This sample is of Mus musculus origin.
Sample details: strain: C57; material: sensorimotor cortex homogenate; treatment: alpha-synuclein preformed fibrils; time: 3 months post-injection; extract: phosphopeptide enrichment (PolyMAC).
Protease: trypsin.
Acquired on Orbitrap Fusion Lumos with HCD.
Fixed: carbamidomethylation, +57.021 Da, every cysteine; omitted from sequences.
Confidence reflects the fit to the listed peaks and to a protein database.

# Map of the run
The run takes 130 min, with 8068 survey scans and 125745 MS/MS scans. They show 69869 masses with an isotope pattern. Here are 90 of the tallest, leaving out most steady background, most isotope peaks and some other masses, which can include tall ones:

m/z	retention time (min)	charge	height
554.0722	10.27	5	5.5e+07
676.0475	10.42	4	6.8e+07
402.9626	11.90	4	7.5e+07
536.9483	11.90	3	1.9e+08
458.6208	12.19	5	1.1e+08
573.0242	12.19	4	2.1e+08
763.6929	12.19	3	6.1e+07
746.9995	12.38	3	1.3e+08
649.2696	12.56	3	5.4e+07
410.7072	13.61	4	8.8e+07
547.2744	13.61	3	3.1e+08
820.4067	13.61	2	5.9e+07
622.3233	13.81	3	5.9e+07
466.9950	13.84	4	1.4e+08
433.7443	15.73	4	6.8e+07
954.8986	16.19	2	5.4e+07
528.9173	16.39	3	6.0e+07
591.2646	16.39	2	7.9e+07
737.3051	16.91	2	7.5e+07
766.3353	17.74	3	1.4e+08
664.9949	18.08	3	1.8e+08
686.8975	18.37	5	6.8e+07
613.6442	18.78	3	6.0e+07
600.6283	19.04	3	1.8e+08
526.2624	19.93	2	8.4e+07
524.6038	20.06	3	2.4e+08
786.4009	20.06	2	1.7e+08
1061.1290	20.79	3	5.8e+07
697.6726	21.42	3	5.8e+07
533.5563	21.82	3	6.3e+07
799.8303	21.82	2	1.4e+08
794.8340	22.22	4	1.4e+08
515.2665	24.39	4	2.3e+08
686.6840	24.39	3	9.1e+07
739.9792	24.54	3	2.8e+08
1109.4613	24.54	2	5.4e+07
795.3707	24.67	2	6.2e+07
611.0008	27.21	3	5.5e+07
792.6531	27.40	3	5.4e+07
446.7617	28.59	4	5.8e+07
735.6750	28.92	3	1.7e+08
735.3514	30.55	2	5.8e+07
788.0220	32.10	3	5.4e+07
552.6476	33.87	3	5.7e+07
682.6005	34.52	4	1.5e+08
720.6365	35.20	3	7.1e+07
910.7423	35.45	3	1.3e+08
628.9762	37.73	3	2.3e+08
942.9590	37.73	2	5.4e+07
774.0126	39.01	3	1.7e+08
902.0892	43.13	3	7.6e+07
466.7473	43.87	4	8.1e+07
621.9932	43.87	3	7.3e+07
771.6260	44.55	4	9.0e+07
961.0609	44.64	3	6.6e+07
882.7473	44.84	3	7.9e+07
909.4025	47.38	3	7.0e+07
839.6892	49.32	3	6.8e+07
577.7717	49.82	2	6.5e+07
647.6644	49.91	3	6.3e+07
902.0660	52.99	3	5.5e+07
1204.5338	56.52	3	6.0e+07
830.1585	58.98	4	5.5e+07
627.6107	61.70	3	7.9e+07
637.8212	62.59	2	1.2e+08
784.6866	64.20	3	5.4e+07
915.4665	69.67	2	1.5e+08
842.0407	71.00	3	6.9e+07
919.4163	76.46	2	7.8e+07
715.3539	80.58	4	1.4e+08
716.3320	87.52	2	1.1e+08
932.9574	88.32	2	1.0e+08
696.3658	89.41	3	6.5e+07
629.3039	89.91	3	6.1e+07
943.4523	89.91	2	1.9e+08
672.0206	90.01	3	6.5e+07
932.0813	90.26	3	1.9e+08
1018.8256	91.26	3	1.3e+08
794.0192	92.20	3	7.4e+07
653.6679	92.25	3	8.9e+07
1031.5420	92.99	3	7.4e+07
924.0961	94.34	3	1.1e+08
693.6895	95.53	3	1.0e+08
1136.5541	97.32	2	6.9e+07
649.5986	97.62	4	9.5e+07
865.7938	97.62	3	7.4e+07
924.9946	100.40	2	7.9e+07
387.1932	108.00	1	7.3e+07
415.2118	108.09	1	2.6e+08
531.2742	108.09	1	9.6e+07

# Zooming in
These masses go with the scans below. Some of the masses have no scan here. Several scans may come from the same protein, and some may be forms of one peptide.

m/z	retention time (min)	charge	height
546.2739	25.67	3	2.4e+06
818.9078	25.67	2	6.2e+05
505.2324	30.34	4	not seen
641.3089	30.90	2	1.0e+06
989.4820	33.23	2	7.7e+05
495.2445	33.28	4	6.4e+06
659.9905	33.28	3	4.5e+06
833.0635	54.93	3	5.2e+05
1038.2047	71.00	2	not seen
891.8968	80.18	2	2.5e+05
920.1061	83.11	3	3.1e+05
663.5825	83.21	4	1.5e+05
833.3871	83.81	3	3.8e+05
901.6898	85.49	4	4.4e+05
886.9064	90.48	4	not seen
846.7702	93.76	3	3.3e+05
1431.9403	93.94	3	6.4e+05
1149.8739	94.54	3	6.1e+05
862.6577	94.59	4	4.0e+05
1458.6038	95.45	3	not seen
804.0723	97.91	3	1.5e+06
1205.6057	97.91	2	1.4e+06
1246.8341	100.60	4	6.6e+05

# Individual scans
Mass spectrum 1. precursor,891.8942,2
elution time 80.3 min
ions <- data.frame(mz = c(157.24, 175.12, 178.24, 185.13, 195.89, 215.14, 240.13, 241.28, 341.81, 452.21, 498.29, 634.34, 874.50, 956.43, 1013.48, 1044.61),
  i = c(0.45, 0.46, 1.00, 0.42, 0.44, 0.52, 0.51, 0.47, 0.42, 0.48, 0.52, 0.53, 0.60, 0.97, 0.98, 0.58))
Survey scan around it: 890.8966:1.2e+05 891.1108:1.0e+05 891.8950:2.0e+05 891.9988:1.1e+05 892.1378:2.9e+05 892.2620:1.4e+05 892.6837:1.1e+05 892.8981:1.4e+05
First choice: unidentified

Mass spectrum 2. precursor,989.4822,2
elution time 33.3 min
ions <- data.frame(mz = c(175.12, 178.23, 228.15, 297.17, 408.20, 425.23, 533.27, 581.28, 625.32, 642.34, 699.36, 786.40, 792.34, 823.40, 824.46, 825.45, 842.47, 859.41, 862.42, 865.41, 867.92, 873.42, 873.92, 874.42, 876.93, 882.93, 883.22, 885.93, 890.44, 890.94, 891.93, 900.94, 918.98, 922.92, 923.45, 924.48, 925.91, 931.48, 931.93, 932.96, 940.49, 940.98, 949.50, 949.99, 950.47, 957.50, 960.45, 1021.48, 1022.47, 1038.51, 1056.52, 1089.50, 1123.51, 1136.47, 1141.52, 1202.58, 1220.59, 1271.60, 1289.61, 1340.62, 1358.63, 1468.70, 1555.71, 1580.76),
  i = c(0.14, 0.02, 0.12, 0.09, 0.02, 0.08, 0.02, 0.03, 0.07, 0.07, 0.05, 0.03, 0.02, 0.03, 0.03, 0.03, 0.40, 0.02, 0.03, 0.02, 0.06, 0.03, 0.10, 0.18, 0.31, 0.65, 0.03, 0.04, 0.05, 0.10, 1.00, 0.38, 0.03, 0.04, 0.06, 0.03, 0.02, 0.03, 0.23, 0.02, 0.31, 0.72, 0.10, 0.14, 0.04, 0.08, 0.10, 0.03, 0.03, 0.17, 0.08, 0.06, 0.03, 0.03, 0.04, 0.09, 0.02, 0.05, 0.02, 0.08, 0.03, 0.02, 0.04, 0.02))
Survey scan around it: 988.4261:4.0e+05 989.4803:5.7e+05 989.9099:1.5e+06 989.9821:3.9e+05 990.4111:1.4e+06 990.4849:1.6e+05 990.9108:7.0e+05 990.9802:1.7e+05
First choice: KLHGRS[Phospho]FDDPIVQTER
Confidence: 90%
Other contenders: none
From: Heat shock 70 kDa protein 4L (Hspa4l, P48722)
Annotation:
mz,ion
175.12,y1 +R
533.27,y4 +QTE
842.47,y7 +PIV
957.50,y8 +D
1021.48,b8
1136.47,b9 +D
824.46,y7-18
825.45,y7-17
1202.58,y10-17
1038.51,b9-98
1555.71,b13-18
940.49,precursor-98^2

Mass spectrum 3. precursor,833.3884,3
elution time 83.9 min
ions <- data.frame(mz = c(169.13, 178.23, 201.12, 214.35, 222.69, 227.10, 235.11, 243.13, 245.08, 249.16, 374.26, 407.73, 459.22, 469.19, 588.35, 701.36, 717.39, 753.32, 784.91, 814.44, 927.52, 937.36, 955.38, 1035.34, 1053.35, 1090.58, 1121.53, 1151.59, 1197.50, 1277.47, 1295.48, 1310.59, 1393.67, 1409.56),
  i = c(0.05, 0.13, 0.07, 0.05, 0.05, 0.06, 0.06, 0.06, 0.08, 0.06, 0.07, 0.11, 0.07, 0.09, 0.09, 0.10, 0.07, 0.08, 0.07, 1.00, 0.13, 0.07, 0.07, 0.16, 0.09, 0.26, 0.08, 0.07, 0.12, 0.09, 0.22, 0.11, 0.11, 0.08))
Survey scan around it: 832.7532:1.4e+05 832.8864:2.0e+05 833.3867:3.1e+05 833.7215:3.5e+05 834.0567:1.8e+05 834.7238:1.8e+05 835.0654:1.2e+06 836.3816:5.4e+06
First choice: HS[Phospho]SATESADSIEIYIPEAQTRL
Confidence: 30%
Other contenders: HSS[Phospho]ATESADSIEIYIPEAQTRL (20%); HSSATES[Phospho]ADSIEIYIPEAQTRL (20%); HSSAT[Phospho]ESADSIEIYIPEAQTRL (15%)
The doubt is over which residue is modified.
From: Disks large-associated protein 3 (Dlgap3, Q6PFD5)
Annotation for the first candidate:
mz,ion
588.35,y5
717.39,y6 +E
814.44,y7 +P
407.73,y7^2
927.52,y8 +I
1090.58,y9 +Y
1053.35,b10
1295.48,b12 +IE
753.32,b8-98
955.38,b10-98
1035.34,b10-18
1197.50,b12-98
1277.47,b12-18
1310.59,b13-98
201.12,SI internal
227.10,PE internal
243.13,IE internal

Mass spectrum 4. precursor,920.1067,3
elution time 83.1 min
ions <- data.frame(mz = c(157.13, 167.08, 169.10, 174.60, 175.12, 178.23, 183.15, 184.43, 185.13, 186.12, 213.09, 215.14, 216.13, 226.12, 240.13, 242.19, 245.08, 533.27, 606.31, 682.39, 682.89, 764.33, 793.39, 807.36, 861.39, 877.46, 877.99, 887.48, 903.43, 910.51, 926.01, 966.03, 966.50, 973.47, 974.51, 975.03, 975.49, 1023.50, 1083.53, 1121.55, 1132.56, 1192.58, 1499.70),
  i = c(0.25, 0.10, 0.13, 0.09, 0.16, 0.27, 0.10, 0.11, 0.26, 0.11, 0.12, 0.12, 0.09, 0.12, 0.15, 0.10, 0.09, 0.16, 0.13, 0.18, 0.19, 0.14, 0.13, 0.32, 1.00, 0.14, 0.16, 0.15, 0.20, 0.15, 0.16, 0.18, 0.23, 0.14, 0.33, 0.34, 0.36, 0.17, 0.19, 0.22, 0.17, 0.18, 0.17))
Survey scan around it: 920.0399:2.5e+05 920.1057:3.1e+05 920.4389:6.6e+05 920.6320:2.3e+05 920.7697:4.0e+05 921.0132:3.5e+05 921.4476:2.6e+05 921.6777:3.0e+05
First choice: AIGTACTLDKLSS[Phospho]PAAFLPACSSPSR
Confidence: 65%
Other contenders: AIGTACTLDKLS[Phospho]SPAAFLPACSSPSR (15%)
The doubt is over which residue is modified.
From: C2 domain-containing protein 5 (C2cd5, Q7TPS5)
Annotation for the first candidate:
mz,ion
175.12,y1 +R
533.27,y5
764.33,y7 +AC
861.39,y8 +P
1121.55,y10 +FL
1192.58,y11 +A
185.13,b2 +AI
903.43,b9
157.13,a2

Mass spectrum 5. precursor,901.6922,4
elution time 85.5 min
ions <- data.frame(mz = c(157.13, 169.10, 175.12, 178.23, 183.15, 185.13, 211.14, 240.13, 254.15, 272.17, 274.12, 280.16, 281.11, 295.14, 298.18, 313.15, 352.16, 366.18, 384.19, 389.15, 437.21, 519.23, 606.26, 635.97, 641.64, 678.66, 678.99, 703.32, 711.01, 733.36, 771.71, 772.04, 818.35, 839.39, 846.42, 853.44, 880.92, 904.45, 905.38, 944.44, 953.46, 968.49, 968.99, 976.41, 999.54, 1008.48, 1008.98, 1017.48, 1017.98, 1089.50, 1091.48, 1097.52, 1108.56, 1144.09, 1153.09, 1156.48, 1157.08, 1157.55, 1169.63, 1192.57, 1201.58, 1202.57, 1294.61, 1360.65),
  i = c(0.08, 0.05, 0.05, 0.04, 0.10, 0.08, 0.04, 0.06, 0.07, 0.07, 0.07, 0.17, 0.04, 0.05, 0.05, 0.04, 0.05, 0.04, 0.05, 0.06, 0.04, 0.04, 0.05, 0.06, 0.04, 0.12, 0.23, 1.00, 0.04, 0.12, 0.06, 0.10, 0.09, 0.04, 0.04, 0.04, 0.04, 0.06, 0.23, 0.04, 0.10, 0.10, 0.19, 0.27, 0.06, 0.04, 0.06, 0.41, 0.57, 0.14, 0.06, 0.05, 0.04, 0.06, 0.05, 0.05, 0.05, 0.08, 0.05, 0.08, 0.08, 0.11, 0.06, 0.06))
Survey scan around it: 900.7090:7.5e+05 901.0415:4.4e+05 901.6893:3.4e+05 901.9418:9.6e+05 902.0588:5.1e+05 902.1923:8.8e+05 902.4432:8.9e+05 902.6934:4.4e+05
First choice: LCPRHS[Phospho]PLDTTPHTLVQPISAILASDPSSCPR
Confidence: 80%
Other contenders: LCPRHSPLDTT[Phospho]PHTLVQPISAILASDPSSCPR (10%); LCPRHSPLDTTPHT[Phospho]LVQPISAILASDPSSCPR (5%)
The doubt is over which residue is modified.
From: Voltage-dependent T-type calcium channel subunit alpha (Cacna1i, E9Q7P2)
Annotation for the first candidate:
mz,ion
175.12,y1 +R
519.23,y4 +SCP
606.26,y5 +S
703.32,y6 +P
352.16,y6^2
818.35,y7 +D
905.38,y8 +S
976.41,y9 +A
1089.50,y10 +L
1202.57,y11 +I
1360.65,y13 +SA
274.12,b2 +LC
1156.48,b9
953.46,b16^2
635.97,b16^3
1017.48,b17^2 +Q
678.66,b17^3
711.01,b18^3 +P
1201.58,b21^2 +ISA
733.36,b6-98
904.45,b16-98^2
944.44,b16-18^2
968.49,b17-98^2
1008.48,b17-18^2
1008.98,b17-17^2
1157.08,b20-18^2
1157.55,b20-17^2
1192.57,b21-18^2
157.13,AI-28 internal
183.15,PL-28 internal
185.13,AI internal
211.14,PL internal
280.16,PIS-18 internal
298.18,PIS internal
437.21,TTPH internal
678.99,b17^3 iso1
968.99,b17-98^2 iso1
1017.98,b17^2 iso1

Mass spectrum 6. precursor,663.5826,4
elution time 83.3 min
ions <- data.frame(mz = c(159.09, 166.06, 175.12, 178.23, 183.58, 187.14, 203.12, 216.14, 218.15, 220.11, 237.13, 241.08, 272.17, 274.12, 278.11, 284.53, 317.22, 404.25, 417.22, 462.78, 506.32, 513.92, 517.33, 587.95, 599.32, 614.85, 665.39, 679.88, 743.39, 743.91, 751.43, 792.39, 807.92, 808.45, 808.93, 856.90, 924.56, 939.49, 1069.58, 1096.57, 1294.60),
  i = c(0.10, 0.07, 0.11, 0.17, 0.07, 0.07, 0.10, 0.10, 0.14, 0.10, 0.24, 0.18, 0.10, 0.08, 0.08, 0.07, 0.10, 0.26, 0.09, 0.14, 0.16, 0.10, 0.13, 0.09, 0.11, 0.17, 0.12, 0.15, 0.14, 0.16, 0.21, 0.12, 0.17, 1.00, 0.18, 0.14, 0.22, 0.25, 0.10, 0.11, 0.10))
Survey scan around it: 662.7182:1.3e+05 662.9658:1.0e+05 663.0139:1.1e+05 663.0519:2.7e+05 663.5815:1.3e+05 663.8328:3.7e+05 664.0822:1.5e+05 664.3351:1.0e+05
First choice: VHIRPKS[Phospho]WIEEQEMGSFLSVAK
Confidence: 99%
Other contenders: none
From: Cytosol aminopeptidase (Lap3, Q9CPY7)
Annotation:
mz,ion
218.15,y2 +AK
317.22,y3 +V
404.25,y4 +S
517.33,y5 +L
751.43,y7 +SF
808.45,y8 +G
939.49,y9 +M
237.13,b2 +VH
506.32,b4 +IR
599.32,b9^2
792.39,b12^2 +EEQ
856.90,b13^2 +E
614.85,b10-98^2
743.39,b12-98^2
807.92,b13-98^2
159.09,immonium W

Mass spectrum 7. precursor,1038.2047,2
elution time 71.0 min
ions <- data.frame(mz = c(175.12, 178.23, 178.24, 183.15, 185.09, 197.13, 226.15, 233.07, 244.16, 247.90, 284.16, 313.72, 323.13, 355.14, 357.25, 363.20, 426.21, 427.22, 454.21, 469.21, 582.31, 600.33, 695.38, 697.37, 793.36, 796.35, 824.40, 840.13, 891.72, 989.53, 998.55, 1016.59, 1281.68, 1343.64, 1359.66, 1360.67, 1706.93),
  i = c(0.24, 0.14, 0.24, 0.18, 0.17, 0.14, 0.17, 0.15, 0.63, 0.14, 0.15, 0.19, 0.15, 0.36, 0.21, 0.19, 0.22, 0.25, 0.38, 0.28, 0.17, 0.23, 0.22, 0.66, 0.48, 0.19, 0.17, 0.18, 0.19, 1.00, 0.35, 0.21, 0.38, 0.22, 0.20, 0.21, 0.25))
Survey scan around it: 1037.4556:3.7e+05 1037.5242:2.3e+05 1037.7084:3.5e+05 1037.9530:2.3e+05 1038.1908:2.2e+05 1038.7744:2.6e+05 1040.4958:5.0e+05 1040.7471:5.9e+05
First choice: none found

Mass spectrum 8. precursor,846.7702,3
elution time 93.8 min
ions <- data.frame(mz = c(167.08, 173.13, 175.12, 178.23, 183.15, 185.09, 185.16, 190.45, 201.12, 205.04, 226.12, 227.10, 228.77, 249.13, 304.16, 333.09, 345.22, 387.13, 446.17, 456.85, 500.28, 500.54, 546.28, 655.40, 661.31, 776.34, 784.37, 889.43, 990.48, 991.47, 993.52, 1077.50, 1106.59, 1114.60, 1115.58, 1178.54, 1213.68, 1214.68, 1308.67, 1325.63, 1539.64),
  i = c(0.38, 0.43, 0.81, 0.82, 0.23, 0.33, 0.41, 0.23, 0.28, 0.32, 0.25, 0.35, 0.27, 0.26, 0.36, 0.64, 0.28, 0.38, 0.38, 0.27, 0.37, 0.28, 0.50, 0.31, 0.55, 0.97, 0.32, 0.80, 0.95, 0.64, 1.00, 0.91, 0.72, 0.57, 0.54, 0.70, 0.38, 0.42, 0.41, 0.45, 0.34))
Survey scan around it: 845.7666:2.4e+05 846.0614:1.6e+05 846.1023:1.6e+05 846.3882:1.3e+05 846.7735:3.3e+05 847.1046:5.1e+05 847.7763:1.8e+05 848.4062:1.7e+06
First choice: KIATIQQTTEVFTSTLDDLEER
Confidence: 99%
Other contenders: none
From: Gamma-aminobutyric acid type B receptor subunit 1 (Gabbr1, Q9WV18)
Annotation:
mz,ion
175.12,y1 +R
304.16,y2 +E
546.28,y4 +LE
661.31,y5 +D
776.34,y6 +D
889.43,y7 +L
990.48,y8 +T
1077.50,y9 +S
1178.54,y10 +T
1325.63,y11 +F
655.40,b6
1114.60,b10
1213.68,b11 +V
1214.68,b11 iso1

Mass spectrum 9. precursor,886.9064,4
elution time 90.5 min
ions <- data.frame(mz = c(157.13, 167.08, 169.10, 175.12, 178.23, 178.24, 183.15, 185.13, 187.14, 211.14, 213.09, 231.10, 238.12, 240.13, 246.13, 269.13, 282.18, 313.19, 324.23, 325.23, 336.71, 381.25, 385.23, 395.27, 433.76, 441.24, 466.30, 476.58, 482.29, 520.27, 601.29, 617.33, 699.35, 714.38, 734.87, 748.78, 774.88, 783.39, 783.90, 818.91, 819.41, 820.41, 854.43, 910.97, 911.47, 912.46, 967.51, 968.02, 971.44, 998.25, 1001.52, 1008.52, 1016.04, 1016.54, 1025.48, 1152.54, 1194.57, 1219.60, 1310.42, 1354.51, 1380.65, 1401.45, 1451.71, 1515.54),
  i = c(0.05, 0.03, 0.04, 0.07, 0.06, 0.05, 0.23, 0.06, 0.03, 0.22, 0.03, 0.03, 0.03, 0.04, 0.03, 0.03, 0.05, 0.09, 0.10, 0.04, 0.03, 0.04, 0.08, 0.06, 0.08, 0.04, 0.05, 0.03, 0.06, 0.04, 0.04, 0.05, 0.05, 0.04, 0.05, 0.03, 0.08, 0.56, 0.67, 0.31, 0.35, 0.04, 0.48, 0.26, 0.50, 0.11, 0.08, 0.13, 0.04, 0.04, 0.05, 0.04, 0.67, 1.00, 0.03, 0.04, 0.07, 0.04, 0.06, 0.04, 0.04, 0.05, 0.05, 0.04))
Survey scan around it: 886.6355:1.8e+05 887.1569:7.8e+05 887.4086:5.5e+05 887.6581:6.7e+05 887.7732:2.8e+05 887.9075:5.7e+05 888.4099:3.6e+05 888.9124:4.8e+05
First choice: AIQAGCS[Phospho]QDDDCLPLLAAPASVSGRPGSSFNFR
Confidence: 90%
Other contenders: none
From: Disks large-associated protein 3 (Dlgap3, Q6PFD5)
Annotation:
mz,ion
175.12,y1 +R
699.35,y13^2
734.87,y14^2 +A
783.39,y15^2 +P
818.91,y16^2 +A
854.43,y17^2 +A
910.97,y18^2 +L
967.51,y19^2 +L
1016.04,y20^2 +P
185.13,b2 +AI
313.19,b3 +Q
441.24,b5 +AG
1401.45,b12
1194.57,y11-17
1380.65,y13-17
1451.71,y14-17
774.88,y15-17^2
157.13,a2
240.13,AAP internal
324.23,LPL internal
395.27,PLLA internal
466.30,PLLAA internal
783.90,y15^2 iso1
819.41,y16^2 iso1
911.47,y18^2 iso1
968.02,y19^2 iso1
1016.54,y20^2 iso1

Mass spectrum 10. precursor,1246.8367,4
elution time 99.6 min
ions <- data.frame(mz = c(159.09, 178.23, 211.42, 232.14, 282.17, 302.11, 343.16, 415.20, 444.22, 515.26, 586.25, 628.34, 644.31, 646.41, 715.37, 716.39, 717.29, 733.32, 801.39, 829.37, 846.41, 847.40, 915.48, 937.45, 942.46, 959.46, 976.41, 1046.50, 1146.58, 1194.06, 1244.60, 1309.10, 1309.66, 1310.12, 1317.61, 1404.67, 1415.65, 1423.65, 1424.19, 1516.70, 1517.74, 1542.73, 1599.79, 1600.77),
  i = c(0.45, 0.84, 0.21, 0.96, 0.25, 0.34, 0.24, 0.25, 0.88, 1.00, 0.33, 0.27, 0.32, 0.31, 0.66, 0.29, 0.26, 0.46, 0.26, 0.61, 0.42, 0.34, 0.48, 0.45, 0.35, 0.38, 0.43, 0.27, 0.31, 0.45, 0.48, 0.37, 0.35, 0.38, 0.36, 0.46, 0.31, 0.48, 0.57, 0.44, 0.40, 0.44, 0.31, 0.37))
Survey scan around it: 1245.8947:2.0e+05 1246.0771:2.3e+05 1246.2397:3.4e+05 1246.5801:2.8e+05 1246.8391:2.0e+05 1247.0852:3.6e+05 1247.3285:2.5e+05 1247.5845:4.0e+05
First choice: unidentified

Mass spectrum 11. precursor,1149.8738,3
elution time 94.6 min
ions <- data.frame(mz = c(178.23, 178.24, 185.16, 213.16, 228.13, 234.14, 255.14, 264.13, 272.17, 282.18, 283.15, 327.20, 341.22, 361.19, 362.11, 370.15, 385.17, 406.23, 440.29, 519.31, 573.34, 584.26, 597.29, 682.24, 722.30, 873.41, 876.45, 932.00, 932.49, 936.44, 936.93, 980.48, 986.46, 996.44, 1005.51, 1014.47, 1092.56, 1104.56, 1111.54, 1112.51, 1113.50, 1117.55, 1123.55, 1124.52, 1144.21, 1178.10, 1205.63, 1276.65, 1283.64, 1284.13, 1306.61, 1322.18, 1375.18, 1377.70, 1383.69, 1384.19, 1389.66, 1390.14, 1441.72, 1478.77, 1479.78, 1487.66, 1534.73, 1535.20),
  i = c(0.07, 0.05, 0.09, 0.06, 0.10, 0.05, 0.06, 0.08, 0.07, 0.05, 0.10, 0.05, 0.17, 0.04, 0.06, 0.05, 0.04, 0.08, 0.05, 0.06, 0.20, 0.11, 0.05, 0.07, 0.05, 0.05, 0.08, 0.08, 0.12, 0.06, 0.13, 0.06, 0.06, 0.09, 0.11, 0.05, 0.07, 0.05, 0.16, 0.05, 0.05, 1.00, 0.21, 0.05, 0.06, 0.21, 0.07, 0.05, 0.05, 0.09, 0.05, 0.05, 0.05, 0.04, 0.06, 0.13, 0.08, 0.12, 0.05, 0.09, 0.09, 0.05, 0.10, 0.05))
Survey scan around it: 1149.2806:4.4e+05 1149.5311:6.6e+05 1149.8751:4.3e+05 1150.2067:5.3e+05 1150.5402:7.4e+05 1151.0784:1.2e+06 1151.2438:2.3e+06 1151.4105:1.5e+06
First choice: RGS[Phospho]WDSLPDTSSTDRLDSVSIGSFLDTVTPR
Confidence: 90%
Other contenders: none
From: Leucine rich adaptor protein 1 (Lurap1, Q9D6I9)
Annotation:
mz,ion
272.17,y2 +PR
573.34,y5 +TVT
1092.56,y10
1205.63,y11 +I
1478.77,y14 +SVS
932.00,y17^2 +RLD
1283.64,y24^2
1383.69,y26^2 +SL
682.24,b5
255.14,y2-17
228.13,y4-17^2
1375.18,y26-17^2
283.15,b3-98
584.26,b5-98
996.44,b9-98
1487.66,b14-98
936.44,b17-98^2
1144.21,precursor-17^3
1384.19,y26^2 iso1
1479.78,y14 iso1

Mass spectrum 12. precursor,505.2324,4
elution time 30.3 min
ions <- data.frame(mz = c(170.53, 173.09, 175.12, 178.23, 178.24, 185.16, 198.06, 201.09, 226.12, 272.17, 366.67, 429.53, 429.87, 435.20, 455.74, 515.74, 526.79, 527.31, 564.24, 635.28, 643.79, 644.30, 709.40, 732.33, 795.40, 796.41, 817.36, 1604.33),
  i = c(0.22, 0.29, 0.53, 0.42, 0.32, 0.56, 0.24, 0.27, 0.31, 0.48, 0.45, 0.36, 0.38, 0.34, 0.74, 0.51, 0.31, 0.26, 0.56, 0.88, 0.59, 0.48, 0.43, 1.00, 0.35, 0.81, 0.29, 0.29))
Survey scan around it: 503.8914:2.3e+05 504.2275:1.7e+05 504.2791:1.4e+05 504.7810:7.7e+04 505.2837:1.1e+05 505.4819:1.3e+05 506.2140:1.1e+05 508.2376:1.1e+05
First choice: NKDERYDHLDPAEMER
Confidence: 90%
Other contenders: none
From: Heat shock 70 kDa protein 4L (Hspa4l, P48722)
Annotation:
mz,ion
175.12,y1 +R
435.20,y3 +ME
564.24,y4 +E
635.28,y5 +A
732.33,y6 +P
366.67,y6^2
643.79,b10^2
429.53,b10^3
226.12,b2-17
429.87,b10^3 iso1

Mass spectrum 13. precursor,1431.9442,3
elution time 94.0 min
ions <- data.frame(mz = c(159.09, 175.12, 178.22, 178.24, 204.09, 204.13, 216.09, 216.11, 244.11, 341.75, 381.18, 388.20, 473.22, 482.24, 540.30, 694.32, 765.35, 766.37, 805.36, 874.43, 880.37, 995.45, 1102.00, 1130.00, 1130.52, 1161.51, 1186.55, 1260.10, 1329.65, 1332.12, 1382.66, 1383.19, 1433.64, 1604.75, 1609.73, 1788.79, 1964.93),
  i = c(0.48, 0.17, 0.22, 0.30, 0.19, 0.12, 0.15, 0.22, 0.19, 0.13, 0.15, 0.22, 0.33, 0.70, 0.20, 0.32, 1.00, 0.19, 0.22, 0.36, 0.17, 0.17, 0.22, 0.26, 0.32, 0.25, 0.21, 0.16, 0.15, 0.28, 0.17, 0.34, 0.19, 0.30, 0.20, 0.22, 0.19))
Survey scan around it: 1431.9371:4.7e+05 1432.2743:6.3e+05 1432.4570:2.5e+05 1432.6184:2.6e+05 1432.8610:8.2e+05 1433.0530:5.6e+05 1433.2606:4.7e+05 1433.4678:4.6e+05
First choice: ATGWWS[Phospho]SDDNLDSDSGFLGGRPPGEPGGPFCLDAPDGSYR with an M+1 precursor
Confidence: 25%
Other contenders: ATGWWSS[Phospho]DDNLDSDSGFLGGRPPGEPGGPFCLDAPDGSYR with an M+1 precursor (15%); ATGWWSSDDNLDS[Phospho]DSGFLGGRPPGEPGGPFCLDAPDGSYR with an M+1 precursor (10%); AT[Phospho]GWWSSDDNLDSDSGFLGGRPPGEPGGPFCLDAPDGSYR with an M+1 precursor (5%)
The doubt is over which residue is modified.
From: Disks large-associated protein 3 (Dlgap3, Q6PFD5), if the peptide is right
Annotation for the first candidate:
mz,ion
175.12,y1 +R
482.24,y4 +GSY
694.32,y6 +PD
765.35,y7 +A
880.37,y8 +D
1130.00,y22^2
1186.55,y23^2 +L
1260.10,y24^2 +F
1332.12,y26^2 +SG
159.09,immonium W

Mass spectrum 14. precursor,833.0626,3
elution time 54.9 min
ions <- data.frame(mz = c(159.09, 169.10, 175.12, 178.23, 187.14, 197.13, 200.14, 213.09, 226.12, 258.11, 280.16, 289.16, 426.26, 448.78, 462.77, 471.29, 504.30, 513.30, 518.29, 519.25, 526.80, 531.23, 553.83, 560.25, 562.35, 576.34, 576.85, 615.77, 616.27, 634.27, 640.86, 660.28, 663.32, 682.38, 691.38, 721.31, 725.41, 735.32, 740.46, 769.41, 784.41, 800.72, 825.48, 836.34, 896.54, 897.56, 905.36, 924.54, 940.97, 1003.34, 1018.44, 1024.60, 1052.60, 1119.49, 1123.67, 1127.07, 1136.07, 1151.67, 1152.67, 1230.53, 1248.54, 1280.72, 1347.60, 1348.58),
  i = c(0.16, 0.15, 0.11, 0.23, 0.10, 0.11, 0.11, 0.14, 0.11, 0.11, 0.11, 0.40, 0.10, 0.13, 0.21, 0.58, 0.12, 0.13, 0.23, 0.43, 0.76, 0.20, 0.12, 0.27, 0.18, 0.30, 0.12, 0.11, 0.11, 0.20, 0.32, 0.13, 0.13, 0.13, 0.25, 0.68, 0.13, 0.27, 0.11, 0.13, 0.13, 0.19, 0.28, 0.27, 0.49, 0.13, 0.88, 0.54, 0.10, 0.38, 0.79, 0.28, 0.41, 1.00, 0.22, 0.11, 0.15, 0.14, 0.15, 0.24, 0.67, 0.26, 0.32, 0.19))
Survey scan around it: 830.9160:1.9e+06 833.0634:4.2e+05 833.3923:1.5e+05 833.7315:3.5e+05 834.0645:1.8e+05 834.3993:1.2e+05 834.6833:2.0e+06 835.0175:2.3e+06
First choice: KWRPSIGVQVETIS[Phospho]DSDTENR
Confidence: 99%
Other contenders: none
From: Disks large-associated protein 3 (Dlgap3, Q6PFD5)
Annotation:
mz,ion
175.12,y1 +R
289.16,y2 +N
519.25,y4 +TE
634.27,y5 +D
721.31,y6 +S
836.34,y7 +D
1003.34,y8 +S[Phospho]
471.29,b3 +KWR
825.48,b7
924.54,b8 +V
462.77,b8^2
1052.60,b9 +Q
526.80,b9^2
1151.67,b10 +V
576.34,b10^2
1280.72,b11 +E
640.86,b11^2
691.38,b12^2 +T
616.27,y5-18
905.36,y8-98
1018.44,y9-98
1119.49,y10-98
560.25,y10-98^2
1248.54,y11-98
1347.60,y12-98
1136.07,y20-98^2
518.29,b9-17^2
682.38,b12-18^2
940.97,b17-98^2
896.54,a8
1024.60,a9
1123.67,a10
159.09,immonium W
1152.67,b10 iso1

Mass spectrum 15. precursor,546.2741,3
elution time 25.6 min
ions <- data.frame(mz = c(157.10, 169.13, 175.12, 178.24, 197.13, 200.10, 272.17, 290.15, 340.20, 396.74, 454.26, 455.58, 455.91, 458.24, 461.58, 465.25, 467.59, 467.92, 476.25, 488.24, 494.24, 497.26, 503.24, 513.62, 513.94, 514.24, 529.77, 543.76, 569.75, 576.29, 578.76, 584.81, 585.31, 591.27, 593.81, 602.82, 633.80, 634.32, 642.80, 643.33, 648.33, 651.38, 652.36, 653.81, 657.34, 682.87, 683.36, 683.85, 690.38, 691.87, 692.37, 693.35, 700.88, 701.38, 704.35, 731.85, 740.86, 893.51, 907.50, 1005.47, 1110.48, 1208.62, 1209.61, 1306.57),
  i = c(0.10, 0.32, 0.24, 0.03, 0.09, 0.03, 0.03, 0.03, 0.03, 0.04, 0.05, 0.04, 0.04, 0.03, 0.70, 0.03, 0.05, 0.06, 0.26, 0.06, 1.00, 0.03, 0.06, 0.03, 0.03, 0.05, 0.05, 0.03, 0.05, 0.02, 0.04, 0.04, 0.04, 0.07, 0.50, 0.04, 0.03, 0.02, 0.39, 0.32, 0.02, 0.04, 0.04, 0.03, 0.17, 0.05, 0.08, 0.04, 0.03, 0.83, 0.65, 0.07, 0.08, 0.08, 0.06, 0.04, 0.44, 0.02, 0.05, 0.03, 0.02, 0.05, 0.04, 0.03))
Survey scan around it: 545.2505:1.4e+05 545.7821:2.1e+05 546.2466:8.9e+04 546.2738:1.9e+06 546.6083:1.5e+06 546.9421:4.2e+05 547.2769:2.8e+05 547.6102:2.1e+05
First choice: GVPVKERS[Phospho]LDSVDR
Confidence: 99%
Other contenders: none
From: Disks large-associated protein 3 (Dlgap3, Q6PFD5)
Annotation:
mz,ion
175.12,y1 +R
290.15,y2 +D
476.25,y4 +SV
591.27,y5 +D
704.35,y6 +L
578.76,y9^2 +ERS[Phospho]
642.80,y10^2 +K
740.86,y12^2 +PV
494.24,y12^3
157.10,b2 +GV
731.85,b13^2
458.24,y4-18
465.25,y8-98^2
529.77,y9-98^2
569.75,y9-18^2
593.81,y10-98^2
633.80,y10-18^2
691.87,y12-98^2
682.87,b13-98^2
513.62,precursor-98^3
169.13,VP-28 internal
197.13,VP internal

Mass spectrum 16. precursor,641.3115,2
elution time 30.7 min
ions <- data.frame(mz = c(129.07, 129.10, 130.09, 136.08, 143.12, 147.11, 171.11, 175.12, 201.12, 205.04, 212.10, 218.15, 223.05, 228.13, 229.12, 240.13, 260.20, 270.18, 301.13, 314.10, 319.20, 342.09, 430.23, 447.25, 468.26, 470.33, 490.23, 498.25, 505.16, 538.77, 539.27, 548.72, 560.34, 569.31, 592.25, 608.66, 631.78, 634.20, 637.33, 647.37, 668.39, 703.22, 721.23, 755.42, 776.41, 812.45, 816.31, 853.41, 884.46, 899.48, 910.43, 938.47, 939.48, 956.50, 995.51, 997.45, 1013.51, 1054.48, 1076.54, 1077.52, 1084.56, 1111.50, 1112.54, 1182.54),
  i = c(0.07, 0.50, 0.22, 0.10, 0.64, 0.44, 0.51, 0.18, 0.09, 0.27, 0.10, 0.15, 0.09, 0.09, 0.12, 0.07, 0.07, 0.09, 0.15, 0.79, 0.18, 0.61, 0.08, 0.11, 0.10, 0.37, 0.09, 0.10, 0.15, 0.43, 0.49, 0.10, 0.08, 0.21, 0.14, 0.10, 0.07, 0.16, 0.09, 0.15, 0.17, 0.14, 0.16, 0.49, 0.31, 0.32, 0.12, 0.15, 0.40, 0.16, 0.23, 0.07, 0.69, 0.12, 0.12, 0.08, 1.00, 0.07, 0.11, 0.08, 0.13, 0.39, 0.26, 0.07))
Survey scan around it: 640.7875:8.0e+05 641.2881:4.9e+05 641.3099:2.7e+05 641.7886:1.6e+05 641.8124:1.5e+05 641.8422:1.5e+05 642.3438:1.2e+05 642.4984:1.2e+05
First choice: VAGGSGSES[Phospho]PLLK
Confidence: 99%
Other contenders: none
From: Phosphatidylserine synthase 2 (Ptdss2, Q9Z1X2)
Annotation:
mz,ion
147.11,y1 +K
260.20,y2 +L
470.33,y4 +PL
637.33,y5 +S[Phospho]
853.41,y7 +SE
910.43,y8 +G
997.45,y9 +S
1054.48,y10 +G
1111.50,y11 +G
1182.54,y12 +A
171.11,b2 +VA
228.13,b3 +G
129.10,y1-18
130.09,y1-17
668.39,y6-98
812.45,y8-98
899.48,y9-98
490.23,y9-18^2
956.50,y10-98
1013.51,y11-98
1084.56,y12-98
143.12,a2
129.07,AG internal
Looks chimeric with: GIVEESVTGVHR [z=2] - y1 175.12, b3 270.18, y4 468.26, y5 569.31, y7 755.42, y8 884.46

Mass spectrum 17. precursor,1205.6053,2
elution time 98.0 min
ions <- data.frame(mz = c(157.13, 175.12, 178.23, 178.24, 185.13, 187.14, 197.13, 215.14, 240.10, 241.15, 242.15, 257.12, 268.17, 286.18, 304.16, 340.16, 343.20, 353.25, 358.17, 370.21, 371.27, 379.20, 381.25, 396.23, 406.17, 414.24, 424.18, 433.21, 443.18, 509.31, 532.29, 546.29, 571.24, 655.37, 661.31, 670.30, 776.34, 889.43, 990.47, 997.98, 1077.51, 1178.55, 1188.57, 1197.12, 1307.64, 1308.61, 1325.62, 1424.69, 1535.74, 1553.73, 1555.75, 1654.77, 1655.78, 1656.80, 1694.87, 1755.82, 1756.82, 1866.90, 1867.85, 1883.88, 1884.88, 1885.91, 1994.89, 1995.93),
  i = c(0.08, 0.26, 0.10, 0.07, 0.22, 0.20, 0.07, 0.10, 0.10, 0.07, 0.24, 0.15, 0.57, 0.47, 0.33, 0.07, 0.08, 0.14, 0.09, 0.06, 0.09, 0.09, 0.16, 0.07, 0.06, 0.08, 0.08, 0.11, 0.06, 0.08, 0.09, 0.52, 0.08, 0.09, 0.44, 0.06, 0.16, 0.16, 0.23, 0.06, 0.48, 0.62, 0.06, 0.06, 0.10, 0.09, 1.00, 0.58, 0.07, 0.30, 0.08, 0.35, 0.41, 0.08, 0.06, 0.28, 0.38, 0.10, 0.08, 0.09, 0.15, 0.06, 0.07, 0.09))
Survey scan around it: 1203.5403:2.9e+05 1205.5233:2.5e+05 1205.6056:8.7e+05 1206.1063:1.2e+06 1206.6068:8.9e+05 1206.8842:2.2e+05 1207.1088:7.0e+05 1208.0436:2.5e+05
Against scan 8, the neutral mass is about 128.09 Da lighter. Recurring here: that scan's y4, y5, y6, y7, y8, y9, y10 and y11.
First choice: IATIQQTTEVFTSTLDDLEER
Confidence: 99%
Other contenders: none
From: Gamma-aminobutyric acid type B receptor subunit 1 (Gabbr1, Q9WV18)
Annotation:
mz,ion
175.12,y1 +R
304.16,y2 +E
433.21,y3 +E
546.29,y4 +L
661.31,y5 +D
776.34,y6 +D
889.43,y7 +L
990.47,y8 +T
1077.51,y9 +S
1178.55,y10 +T
1325.62,y11 +F
1424.69,y12 +V
1553.73,y13 +E
1654.77,y14 +T
1755.82,y15 +T
1883.88,y16 +Q
185.13,b2 +IA
286.18,b3 +T
655.37,b6 +IQQ
1994.89,y17-17
268.17,b3-18
381.25,b4-18
509.31,b5-18
157.13,a2
187.14,TI-28 internal
197.13,TI-18 internal
215.14,TI internal
242.15,IQ internal
257.12,QQ internal
340.16,QQT-18 internal
343.20,TIQ internal
358.17,QQT internal
370.21,IQQ internal
1655.78,y14 iso1
1756.82,y15 iso1
1884.88,y16 iso1

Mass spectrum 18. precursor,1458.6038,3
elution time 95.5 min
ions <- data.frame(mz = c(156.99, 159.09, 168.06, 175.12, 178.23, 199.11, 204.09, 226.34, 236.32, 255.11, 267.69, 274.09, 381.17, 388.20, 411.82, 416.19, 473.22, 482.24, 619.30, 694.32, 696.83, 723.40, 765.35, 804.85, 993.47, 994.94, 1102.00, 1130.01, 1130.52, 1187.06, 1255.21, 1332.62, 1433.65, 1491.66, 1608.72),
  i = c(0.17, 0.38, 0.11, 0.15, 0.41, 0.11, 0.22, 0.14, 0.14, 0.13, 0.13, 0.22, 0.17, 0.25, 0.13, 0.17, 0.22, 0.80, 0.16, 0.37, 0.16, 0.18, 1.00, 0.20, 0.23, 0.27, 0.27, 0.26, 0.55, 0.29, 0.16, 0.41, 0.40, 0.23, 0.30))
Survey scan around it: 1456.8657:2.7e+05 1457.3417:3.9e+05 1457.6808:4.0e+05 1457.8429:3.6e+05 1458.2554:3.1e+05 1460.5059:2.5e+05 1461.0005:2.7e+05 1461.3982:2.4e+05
First choice: ATGWWS[Phospho]SDDNLDS[Phospho]DSGFLGGRPPGEPGGPFCLDAPDGSYR with an M+1 precursor
Confidence: 10%
Other contenders: ATGWWS[Phospho]SDDNLDSDS[Phospho]GFLGGRPPGEPGGPFCLDAPDGSYR with an M+1 precursor (10%); ATGWWSS[Phospho]DDNLDS[Phospho]DSGFLGGRPPGEPGGPFCLDAPDGSYR with an M+1 precursor (10%); ATGWWSS[Phospho]DDNLDSDS[Phospho]GFLGGRPPGEPGGPFCLDAPDGSYR with an M+1 precursor (10%)
The doubt is over which residue is modified.
From: Disks large-associated protein 3 (Dlgap3, Q6PFD5), if the peptide is right
Annotation for the first candidate:
mz,ion
175.12,y1 +R
482.24,y4 +GSY
694.32,y6 +PD
765.35,y7 +A
993.47,y9 +LD
1608.72,y15
804.85,y15^2
994.94,y19^2
1130.01,y22^2 +GGR
416.19,b4
388.20,a4
381.17,PPGE internal
159.09,immonium W
1130.52,y22^2 iso1

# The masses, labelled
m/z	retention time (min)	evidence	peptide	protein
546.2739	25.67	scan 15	GVPVKERS[Phospho]LDSVDR	Dlgap3
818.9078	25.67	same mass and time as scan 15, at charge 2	GVPVKERS[Phospho]LDSVDR	Dlgap3
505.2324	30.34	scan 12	NKDERYDHLDPAEMER	Hspa4l
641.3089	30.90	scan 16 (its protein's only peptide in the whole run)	VAGGSGSES[Phospho]PLLK	Ptdss2 (rests on one peptide)
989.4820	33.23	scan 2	KLHGRS[Phospho]FDDPIVQTER	Hspa4l
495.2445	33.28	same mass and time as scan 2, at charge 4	KLHGRS[Phospho]FDDPIVQTER	Hspa4l
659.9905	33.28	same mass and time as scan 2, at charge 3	KLHGRS[Phospho]FDDPIVQTER	Hspa4l
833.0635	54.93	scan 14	KWRPSIGVQVETIS[Phospho]DSDTENR	Dlgap3
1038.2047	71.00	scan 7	not assigned	-
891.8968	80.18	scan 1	not assigned	-
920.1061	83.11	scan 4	AIGTACTLDKLSS[Phospho]PAAFLPACSSPSR (site uncertain)	C2cd5
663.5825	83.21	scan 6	VHIRPKS[Phospho]WIEEQEMGSFLSVAK	Lap3
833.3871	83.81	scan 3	HS[Phospho]SATESADSIEIYIPEAQTRL (site uncertain)	Dlgap3
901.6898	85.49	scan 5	LCPRHS[Phospho]PLDTTPHTLVQPISAILASDPSSCPR (site uncertain)	Cacna1i
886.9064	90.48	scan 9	AIQAGCS[Phospho]QDDDCLPLLAAPASVSGRPGSSFNFR	Dlgap3
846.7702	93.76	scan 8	KIATIQQTTEVFTSTLDDLEER	Gabbr1
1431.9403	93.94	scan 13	ATGWWS[Phospho]SDDNLDSDSGFLGGRPPGEPGGPFCLDAPDGSYR with an M+1 precursor (only a guess)	Dlgap3, if the peptide is right
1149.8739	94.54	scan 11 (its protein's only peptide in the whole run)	RGS[Phospho]WDSLPDTSSTDRLDSVSIGSFLDTVTPR	Lurap1 (rests on one peptide)
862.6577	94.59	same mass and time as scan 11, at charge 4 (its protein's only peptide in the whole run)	RGS[Phospho]WDSLPDTSSTDRLDSVSIGSFLDTVTPR	Lurap1 (rests on one peptide)
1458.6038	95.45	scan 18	ATGWWS[Phospho]SDDNLDS[Phospho]DSGFLGGRPPGEPGGPFCLDAPDGSYR with an M+1 precursor (only a guess)	Dlgap3, if the peptide is right
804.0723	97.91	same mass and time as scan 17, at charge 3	IATIQQTTEVFTSTLDDLEER	Gabbr1
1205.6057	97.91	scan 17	IATIQQTTEVFTSTLDDLEER	Gabbr1
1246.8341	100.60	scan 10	not assigned	-

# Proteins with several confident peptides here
- Scans 2 and 12: 2 peptides of Heat shock 70 kDa protein 4L (Hspa4l, P48722). These scans cover residues 69-84 and 721-736 of its 838 residues.
- Scans 3, 9, 14 and 15: 4 peptides of Disks large-associated protein 3 (Dlgap3, Q6PFD5). These scans cover residues 504-536, 628-648, 923-936 and 956-977 of its 977 residues. Scans 13 and 18 may belong here too.
- Scans 8 and 17: 2 peptides of Gamma-aminobutyric acid type B receptor subunit 1 (Gabbr1, Q9WV18). These scans cover residues 307-328 of its 960 residues.